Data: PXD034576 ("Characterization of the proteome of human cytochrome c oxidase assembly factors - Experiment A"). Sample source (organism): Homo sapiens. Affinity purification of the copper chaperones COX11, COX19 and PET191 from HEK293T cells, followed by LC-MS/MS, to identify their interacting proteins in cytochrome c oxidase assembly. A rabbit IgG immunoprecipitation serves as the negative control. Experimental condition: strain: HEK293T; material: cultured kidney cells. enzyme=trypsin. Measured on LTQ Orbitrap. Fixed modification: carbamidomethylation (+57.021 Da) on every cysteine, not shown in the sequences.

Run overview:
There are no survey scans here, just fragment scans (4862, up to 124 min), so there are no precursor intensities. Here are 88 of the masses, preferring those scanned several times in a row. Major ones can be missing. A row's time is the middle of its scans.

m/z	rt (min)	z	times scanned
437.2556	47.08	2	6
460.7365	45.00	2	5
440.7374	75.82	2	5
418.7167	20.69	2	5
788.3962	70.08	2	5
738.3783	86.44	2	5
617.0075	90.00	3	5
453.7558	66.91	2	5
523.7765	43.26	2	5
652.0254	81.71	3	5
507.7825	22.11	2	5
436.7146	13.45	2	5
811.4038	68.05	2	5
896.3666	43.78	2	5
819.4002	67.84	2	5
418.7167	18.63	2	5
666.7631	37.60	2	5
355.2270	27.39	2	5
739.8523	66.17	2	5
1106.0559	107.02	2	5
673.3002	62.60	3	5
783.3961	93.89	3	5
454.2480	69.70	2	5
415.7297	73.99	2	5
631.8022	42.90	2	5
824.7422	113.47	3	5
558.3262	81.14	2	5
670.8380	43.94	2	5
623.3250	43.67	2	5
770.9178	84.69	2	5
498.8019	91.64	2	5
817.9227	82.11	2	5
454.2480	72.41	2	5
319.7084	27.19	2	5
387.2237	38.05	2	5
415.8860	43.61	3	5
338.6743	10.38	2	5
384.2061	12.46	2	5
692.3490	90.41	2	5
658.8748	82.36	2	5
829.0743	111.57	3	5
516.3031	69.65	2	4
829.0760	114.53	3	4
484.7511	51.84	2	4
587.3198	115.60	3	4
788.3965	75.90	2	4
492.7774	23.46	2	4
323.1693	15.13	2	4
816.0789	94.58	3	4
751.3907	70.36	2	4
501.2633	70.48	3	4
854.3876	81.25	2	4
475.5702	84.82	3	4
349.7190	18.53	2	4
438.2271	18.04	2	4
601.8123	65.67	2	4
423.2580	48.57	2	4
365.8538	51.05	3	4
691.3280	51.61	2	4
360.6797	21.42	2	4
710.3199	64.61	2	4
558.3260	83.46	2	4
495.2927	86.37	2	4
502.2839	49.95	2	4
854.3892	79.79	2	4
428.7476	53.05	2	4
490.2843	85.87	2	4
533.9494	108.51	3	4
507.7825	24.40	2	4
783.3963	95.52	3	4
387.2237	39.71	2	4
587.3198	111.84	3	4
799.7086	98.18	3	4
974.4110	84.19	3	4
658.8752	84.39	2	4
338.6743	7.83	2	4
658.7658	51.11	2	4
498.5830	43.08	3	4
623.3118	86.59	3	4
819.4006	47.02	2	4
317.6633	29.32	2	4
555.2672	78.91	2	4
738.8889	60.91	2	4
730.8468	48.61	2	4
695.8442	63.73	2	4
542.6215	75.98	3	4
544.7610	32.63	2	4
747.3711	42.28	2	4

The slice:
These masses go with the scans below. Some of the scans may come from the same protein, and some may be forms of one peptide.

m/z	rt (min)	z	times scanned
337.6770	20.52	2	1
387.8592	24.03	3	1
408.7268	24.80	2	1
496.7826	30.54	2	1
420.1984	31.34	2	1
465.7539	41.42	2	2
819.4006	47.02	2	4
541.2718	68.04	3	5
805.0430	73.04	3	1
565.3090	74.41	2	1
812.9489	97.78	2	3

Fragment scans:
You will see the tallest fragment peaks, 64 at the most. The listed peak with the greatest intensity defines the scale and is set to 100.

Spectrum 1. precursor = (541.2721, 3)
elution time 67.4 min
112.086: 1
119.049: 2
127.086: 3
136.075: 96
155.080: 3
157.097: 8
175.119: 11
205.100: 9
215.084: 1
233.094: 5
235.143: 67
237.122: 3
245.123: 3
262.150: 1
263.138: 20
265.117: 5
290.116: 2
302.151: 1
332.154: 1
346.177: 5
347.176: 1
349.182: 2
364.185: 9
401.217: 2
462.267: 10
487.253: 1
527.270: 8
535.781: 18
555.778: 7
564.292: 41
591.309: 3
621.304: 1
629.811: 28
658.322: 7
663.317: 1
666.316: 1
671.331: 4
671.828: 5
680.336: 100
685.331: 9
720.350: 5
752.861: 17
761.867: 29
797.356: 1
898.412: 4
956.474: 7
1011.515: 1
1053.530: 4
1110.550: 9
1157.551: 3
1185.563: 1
Peptide matches: {"VYTMGPPREELSSR": 0.99}
Assignments: {"175.119": "y1+", "262.150": "y2+", "349.182": "y3+", "462.267": "y4+", "591.309": "y5+", "720.350": "y6+", "487.253": "y8++", "535.781": "y9++", "564.292": "y10++", "629.811": "y11++", "680.336": "y12++", "761.867": "y13++", "263.138": "b2+", "364.185": "b3+", "245.123": "y2-NH3+", "332.154": "y3-NH3+", "956.474": "y8-NH3+", "1053.530": "y9-NH3+", "527.270": "y9-NH3++", "1110.550": "y10-NH3+", "555.778": "y10-NH3++", "621.304": "y11-NH3++", "671.331": "y12-H2O++", "752.861": "y13-H2O++", "346.177": "b3-H2O+", "671.828": "b12-H2O++", "235.143": "a2+", "127.086": "internal-GP-CO", "155.080": "internal-GP", "205.100": "internal-TM-CO", "215.084": "internal-TM-H2O", "233.094": "internal-TM", "237.122": "internal-YT-CO", "265.117": "internal-YT", "290.116": "internal-TMG", "112.086": "imm. R-NH3", "136.075": "imm. Y"}

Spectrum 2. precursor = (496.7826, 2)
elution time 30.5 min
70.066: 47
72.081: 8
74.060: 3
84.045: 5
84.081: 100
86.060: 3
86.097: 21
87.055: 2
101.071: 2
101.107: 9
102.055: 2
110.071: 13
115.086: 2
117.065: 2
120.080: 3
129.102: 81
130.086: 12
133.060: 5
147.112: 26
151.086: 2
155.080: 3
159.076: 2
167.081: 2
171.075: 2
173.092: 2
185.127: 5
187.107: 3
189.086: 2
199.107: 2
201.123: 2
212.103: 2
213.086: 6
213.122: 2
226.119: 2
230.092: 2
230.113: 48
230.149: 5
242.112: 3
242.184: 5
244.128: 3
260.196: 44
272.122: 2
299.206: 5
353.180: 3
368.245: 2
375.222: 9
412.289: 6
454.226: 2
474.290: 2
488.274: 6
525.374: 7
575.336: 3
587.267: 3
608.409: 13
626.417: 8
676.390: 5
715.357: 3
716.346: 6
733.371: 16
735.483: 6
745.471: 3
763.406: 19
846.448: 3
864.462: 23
Peptide matches: {"KTSTTVDLK": 0.99}
Assignments: {"147.112": "y1+", "260.196": "y2+", "375.222": "y3+", "474.290": "y4+", "575.336": "y5+", "676.390": "y6+", "864.462": "y8+", "230.149": "b2+", "733.371": "b7+", "846.448": "b8+", "129.102": "y1-H2O+", "130.086": "y1-NH3+", "242.184": "y2-H2O+", "213.122": "b2-NH3+", "715.357": "b7-H2O+", "716.346": "b7-NH3+", "101.107": "a1+", "488.274": "p-NH3++", "72.081": "imm. V", "74.060": "imm. T", "84.081": "imm. K-NH3", "86.097": "imm. L/I"}

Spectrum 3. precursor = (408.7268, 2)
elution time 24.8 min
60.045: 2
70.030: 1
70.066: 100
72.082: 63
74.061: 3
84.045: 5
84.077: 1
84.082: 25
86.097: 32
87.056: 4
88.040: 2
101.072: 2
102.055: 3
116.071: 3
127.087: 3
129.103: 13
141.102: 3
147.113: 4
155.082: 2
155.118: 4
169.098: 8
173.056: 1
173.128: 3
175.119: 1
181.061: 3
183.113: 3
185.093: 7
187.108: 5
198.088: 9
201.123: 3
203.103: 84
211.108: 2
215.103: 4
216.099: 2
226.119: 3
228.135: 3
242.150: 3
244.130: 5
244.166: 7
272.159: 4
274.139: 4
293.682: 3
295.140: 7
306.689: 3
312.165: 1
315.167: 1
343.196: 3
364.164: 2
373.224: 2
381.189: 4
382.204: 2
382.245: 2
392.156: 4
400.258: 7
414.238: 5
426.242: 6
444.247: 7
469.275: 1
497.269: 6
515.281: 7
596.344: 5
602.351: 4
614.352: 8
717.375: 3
Peptide matches: {"VDKTVAPS": 0.95}
Assignments: {"203.103": "y2+", "274.139": "y3+", "602.351": "y6+", "717.375": "y7+", "215.103": "b2+", "343.196": "b3+", "444.247": "b4+", "272.159": "b5++", "614.352": "b6+", "88.040": "y1-H2O+", "185.093": "y2-H2O+", "596.344": "b6-H2O+", "187.108": "a2+", "141.102": "internal-AP-CO", "169.098": "internal-AP", "173.128": "internal-TV-CO", "183.113": "internal-TV-H2O", "201.123": "internal-TV", "244.130": "internal-DK", "400.258": "internal-KTVA", "60.045": "imm. S", "70.066": "imm. P", "72.082": "imm. V", "74.061": "imm. T", "84.082": "imm. K-NH3"}

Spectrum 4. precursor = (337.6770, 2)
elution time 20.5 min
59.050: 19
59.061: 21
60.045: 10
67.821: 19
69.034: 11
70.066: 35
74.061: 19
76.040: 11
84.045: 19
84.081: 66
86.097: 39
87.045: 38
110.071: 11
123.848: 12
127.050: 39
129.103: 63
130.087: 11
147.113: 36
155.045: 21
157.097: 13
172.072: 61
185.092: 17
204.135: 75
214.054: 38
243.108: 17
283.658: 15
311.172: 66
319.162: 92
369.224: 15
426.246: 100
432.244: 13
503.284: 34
Peptide matches: {"GNAIDGK": 0.99}
From: ATP synthase F(1) complex subunit alpha, mitochondrial (ATP5F1A, P25705)
Assignments: {"147.113": "y1+", "204.135": "y2+", "319.162": "y3+", "432.244": "y4+", "503.284": "y5+", "172.072": "b2+", "243.108": "b3+", "129.103": "y1-H2O+", "130.087": "y1-NH3+", "155.045": "b2-NH3+", "84.081": "imm. K-NH3", "86.097": "imm. L/I"}

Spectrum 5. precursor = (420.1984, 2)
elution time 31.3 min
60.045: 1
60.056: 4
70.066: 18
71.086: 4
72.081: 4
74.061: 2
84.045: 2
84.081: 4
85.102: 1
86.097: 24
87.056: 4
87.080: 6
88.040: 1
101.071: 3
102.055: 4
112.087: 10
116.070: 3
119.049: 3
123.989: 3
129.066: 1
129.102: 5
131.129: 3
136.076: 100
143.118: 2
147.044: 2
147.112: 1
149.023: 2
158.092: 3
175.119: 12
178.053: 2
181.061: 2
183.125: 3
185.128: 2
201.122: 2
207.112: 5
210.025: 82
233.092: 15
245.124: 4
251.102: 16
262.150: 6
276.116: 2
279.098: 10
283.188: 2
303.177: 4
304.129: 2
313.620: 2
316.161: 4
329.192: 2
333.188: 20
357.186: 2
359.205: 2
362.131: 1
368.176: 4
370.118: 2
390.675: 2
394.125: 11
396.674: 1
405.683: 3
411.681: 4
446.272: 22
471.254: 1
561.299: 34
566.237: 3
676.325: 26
Peptide matches: {"YDDIASR": 0.99}
Assignments: {"175.119": "y1+", "262.150": "y2+", "333.188": "y3+", "446.272": "y4+", "561.299": "y5+", "676.325": "y6+", "279.098": "b2+", "394.125": "b3+", "158.092": "y1-NH3+", "245.124": "y2-NH3+", "316.161": "y3-NH3+", "251.102": "a2+", "411.681": "p-NH3++", "185.128": "internal-IA", "60.045": "imm. S", "86.097": "imm. L/I", "88.040": "imm. D", "112.087": "imm. R-NH3", "136.076": "imm. Y"}

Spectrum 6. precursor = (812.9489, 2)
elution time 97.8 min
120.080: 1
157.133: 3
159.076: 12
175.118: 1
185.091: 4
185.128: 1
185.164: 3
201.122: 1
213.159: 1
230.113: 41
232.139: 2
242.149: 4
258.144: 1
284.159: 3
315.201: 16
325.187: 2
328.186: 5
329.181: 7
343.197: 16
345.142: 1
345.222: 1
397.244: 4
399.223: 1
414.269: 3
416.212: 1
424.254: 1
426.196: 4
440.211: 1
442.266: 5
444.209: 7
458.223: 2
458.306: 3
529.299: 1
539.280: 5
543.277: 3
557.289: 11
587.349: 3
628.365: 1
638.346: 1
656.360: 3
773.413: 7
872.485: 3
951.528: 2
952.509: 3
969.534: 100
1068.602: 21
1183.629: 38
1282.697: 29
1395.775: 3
Peptide matches: {"TGAIVDVPVGEELLGR": 0.99}
From: ATP synthase F(1) complex subunit alpha, mitochondrial (ATP5F1A, P25705)
Assignments: {"175.118": "y1+", "232.139": "y2+", "345.222": "y3+", "458.306": "y4+", "587.349": "y5+", "773.413": "y7+", "872.485": "y8+", "969.534": "y9+", "1068.602": "y10+", "1183.629": "y11+", "1282.697": "y12+", "1395.775": "y13+", "159.076": "b2+", "230.113": "b3+", "343.197": "b4+", "442.266": "b5+", "557.289": "b6+", "656.360": "b7+", "951.528": "y9-H2O+", "952.509": "y9-NH3+", "325.187": "b4-H2O+", "424.254": "b5-H2O+", "539.280": "b6-H2O+", "638.346": "b7-H2O+", "315.201": "a4+", "414.269": "a5+", "529.299": "a6+", "628.365": "a7+", "157.133": "internal-AI-CO", "185.128": "internal-AI", "185.164": "internal-IV-CO", "213.159": "internal-IV", "242.149": "internal-GAI", "328.186": "internal-IVD", "399.223": "internal-AIVD"}

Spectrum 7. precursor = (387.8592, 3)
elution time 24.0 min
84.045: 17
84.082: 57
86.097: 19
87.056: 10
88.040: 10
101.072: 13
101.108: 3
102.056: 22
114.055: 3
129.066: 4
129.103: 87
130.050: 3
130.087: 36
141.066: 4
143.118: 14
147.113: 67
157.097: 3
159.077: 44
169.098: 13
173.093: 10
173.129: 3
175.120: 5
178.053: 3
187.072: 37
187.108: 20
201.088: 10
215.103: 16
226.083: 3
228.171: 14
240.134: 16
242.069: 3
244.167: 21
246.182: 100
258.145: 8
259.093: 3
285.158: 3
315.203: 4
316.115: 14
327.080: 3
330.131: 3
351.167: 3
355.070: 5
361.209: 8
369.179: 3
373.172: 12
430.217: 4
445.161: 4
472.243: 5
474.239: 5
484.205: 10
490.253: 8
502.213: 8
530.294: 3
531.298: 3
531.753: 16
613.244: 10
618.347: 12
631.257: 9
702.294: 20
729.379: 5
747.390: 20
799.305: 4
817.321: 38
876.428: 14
Peptide matches: {"VDAEEKEDVK": 0.99}
From: ATP synthase peripheral stalk subunit d, mitochondrial (ATP5PD, O75947)
Assignments: {"147.113": "y1+", "246.182": "y2+", "361.209": "y3+", "490.253": "y4+", "618.347": "y5+", "747.390": "y6+", "876.428": "y7+", "474.239": "y8++", "531.753": "y9++", "215.103": "b2+", "129.103": "y1-H2O+", "130.087": "y1-NH3+", "228.171": "y2-H2O+", "472.243": "y4-H2O+", "729.379": "y6-H2O+", "187.108": "a2+", "258.145": "a3+", "316.115": "internal-DAE", "330.131": "internal-AEE", "373.172": "internal-KED", "445.161": "internal-DAEE", "502.213": "internal-EKED", "84.045": "imm. E-H2O", "84.082": "imm. K-NH3", "88.040": "imm. D", "101.108": "imm. K", "102.056": "imm. E"}

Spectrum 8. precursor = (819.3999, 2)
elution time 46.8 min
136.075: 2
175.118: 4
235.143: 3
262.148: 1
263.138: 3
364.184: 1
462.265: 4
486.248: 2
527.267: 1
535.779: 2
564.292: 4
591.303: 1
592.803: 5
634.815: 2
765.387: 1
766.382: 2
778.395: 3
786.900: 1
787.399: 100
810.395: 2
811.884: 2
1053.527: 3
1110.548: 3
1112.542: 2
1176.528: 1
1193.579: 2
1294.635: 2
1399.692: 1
Relative to scan 1, this peptide measures about 15.99 Da heavier. Recurring here: that scan's b2+, b3+, y1+, y2+, y4+, y5+, y9++ and y10++.
Peptide matches: {"VYTM[+15.9949]GPPREELSSR": 0.99}
Assignments: {"175.118": "y1+", "262.148": "y2+", "462.265": "y4+", "591.303": "y5+", "535.779": "y9++", "564.292": "y10++", "263.138": "b2+", "364.184": "b3+", "1176.528": "b10+", "1053.527": "y9-NH3+", "527.267": "y9-NH3++", "1110.548": "y10-NH3+", "235.143": "a2+", "787.399": "p-CH4SO++", "810.395": "p-H2O++", "136.075": "imm. Y"}

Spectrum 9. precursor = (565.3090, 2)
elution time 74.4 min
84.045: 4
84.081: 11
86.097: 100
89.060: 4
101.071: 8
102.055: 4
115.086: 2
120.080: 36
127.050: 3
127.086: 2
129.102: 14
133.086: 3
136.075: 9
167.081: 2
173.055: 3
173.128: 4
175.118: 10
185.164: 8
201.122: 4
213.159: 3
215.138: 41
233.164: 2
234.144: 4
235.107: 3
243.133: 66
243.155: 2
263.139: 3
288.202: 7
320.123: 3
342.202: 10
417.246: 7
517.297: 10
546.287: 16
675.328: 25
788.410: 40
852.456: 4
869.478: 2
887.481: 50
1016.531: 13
Peptide matches: {"IEVLEEELR": 0.99}
From: Desmoplakin (DSP, P15924)
Assignments: {"175.118": "y1+", "288.202": "y2+", "417.246": "y3+", "546.287": "y4+", "675.328": "y5+", "788.410": "y6+", "887.481": "y7+", "1016.531": "y8+", "243.133": "b2+", "342.202": "b3+", "869.478": "y7-H2O+", "215.138": "a2+", "185.164": "internal-VL-CO", "213.159": "internal-VL", "84.045": "imm. E-H2O", "86.097": "imm. L/I", "102.055": "imm. E"}

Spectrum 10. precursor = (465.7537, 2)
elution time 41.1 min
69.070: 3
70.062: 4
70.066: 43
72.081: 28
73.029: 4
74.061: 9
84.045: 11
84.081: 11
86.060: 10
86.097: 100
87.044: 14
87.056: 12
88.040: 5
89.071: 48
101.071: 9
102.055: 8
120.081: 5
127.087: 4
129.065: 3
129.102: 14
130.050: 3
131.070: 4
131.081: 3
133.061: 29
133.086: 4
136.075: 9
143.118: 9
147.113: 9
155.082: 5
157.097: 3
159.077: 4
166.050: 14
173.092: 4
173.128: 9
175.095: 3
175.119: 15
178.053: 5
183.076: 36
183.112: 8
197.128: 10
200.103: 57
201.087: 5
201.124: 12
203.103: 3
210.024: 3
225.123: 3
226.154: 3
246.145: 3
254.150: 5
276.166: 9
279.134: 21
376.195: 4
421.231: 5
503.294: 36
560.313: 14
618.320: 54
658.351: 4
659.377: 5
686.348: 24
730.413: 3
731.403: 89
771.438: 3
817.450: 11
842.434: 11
Peptide matches: {"AQIDNLTR": 0.80}
From: Desmoplakin (DSP, P15924), if the peptide is right
Assignments: {"175.119": "y1+", "276.166": "y2+", "503.294": "y4+", "618.320": "y5+", "731.403": "y6+", "200.103": "b2+", "842.434": "y7-NH3+", "421.231": "y7-H2O++", "183.076": "b2-NH3+", "74.061": "imm. T", "84.045": "imm. Q-NH3", "86.097": "imm. L/I", "87.056": "imm. N", "88.040": "imm. D", "101.071": "imm. Q"}

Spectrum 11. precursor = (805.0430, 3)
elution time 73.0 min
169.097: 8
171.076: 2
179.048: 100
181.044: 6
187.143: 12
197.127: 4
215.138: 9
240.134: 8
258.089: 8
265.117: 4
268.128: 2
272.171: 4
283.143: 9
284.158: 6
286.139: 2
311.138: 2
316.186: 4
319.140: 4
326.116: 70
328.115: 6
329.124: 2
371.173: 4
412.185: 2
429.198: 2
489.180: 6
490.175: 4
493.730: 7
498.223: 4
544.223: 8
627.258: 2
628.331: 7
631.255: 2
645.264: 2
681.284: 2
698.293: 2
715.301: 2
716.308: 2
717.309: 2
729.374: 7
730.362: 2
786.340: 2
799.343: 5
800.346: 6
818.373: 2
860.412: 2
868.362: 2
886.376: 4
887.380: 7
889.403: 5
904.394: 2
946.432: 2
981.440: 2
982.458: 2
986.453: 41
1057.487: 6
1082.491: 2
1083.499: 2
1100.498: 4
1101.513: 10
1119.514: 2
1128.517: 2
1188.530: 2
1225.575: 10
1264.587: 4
Peptide matches: {"TITPCISSPCAPAAPCTPCVPR": 0.99}
Assignments: {"272.171": "y2+", "628.331": "y5+", "729.374": "y6+", "889.403": "y7+", "986.453": "y8+", "493.730": "y8++", "1057.487": "y9+", "1128.517": "y10+", "1225.575": "y11+", "215.138": "b2+", "316.186": "b3+", "860.412": "b8+", "1188.530": "b11+", "197.127": "b2-H2O+", "187.143": "a2+", "240.134": "internal-APA", "329.124": "internal-PCA", "371.173": "internal-PCI"}

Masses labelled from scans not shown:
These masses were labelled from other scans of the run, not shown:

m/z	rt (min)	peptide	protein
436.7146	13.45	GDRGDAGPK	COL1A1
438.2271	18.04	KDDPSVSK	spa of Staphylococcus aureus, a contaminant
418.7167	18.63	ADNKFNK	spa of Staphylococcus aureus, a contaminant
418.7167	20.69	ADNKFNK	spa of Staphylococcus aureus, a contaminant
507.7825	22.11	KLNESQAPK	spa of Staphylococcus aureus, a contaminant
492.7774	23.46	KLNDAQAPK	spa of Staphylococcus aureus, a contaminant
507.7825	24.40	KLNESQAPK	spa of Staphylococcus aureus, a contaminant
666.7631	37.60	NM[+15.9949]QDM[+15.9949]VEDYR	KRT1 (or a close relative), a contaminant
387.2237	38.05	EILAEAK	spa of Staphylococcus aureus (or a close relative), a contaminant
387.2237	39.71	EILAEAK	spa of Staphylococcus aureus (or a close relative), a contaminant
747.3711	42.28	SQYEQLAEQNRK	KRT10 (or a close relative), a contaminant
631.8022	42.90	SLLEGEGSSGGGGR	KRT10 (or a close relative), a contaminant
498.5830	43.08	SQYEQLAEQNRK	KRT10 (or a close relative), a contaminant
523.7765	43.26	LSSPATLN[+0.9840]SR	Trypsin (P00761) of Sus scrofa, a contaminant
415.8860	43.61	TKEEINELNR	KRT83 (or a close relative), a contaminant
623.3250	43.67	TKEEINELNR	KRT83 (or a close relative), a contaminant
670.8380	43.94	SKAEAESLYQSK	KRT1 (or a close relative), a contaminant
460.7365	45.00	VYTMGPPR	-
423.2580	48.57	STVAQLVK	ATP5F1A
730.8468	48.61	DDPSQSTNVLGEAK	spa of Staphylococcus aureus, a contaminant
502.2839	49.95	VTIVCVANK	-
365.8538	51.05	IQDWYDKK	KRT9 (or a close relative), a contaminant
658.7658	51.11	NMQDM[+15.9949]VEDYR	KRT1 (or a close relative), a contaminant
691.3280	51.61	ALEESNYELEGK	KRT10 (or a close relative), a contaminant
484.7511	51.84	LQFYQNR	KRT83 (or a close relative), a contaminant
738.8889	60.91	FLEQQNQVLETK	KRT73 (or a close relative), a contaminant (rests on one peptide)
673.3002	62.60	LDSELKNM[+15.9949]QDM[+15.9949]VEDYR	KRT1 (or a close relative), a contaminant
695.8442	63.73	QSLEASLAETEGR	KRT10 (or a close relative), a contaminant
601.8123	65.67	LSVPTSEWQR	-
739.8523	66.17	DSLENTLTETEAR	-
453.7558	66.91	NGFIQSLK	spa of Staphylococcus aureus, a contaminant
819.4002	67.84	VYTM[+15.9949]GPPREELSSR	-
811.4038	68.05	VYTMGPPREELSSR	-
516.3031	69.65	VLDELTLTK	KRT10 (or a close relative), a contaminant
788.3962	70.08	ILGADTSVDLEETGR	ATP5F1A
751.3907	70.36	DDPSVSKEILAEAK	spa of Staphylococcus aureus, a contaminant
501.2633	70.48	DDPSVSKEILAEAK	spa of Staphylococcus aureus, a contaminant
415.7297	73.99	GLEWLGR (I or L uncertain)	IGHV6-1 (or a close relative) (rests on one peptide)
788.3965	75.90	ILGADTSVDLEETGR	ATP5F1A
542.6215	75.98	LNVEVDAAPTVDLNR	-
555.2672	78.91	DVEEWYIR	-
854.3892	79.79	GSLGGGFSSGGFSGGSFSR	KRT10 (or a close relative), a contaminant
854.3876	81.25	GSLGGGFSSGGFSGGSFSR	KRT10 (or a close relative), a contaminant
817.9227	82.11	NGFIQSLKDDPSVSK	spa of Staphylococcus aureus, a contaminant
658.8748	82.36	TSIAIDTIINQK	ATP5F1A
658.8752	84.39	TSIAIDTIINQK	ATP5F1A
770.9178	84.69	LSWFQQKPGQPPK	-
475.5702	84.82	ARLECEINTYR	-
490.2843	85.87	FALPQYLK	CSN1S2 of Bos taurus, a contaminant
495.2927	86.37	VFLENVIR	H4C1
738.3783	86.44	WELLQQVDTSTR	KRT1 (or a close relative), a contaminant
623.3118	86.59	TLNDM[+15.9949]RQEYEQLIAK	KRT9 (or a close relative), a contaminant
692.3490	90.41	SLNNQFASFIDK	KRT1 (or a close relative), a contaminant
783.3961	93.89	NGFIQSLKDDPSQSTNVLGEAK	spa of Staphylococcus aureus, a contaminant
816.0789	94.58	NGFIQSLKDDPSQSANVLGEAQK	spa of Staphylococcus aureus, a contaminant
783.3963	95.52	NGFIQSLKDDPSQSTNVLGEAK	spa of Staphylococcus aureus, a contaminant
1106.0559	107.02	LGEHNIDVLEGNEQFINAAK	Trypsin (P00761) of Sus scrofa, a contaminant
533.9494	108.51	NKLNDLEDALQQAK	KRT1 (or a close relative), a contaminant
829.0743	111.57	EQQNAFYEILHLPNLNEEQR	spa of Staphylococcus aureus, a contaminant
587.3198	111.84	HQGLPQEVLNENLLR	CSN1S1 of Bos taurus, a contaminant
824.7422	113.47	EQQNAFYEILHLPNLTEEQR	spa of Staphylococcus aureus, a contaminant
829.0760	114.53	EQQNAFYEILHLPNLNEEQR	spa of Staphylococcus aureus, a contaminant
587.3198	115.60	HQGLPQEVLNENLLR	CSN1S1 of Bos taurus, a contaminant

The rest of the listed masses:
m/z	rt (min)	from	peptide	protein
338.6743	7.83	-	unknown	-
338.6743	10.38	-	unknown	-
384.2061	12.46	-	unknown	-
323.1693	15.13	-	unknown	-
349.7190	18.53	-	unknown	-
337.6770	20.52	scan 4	GNAIDGK	ATP5F1A
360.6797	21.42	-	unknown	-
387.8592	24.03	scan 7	VDAEEKEDVK	ATP5PD
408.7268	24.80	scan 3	VDKTVAPS	-
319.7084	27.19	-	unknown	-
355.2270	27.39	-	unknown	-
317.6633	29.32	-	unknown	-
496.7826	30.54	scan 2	KTSTTVDLK	-
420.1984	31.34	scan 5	YDDIASR	-
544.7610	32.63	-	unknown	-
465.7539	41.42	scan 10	AQIDNLTR (uncertain)	DSP, if the peptide is right
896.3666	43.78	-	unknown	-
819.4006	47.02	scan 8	VYTM[+15.9949]GPPREELSSR	-
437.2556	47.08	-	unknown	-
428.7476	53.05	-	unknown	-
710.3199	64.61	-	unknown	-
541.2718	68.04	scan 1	VYTMGPPREELSSR	-
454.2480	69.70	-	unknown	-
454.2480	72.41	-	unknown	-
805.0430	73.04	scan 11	TITPCISSPCAPAAPCTPCVPR	-
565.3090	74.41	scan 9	IEVLEEELR	DSP
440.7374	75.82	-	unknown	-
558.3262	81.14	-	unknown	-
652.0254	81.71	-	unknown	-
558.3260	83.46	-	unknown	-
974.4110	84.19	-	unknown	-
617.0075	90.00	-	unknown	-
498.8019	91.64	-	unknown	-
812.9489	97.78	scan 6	TGAIVDVPVGEELLGR	ATP5F1A
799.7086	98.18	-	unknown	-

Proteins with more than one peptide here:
- Scans 4 and 6: 2 peptides of ATP synthase F(1) complex subunit alpha, mitochondrial (ATP5F1A, P25705). These scans cover residues 134-149 and 155-161 of its 553 residues.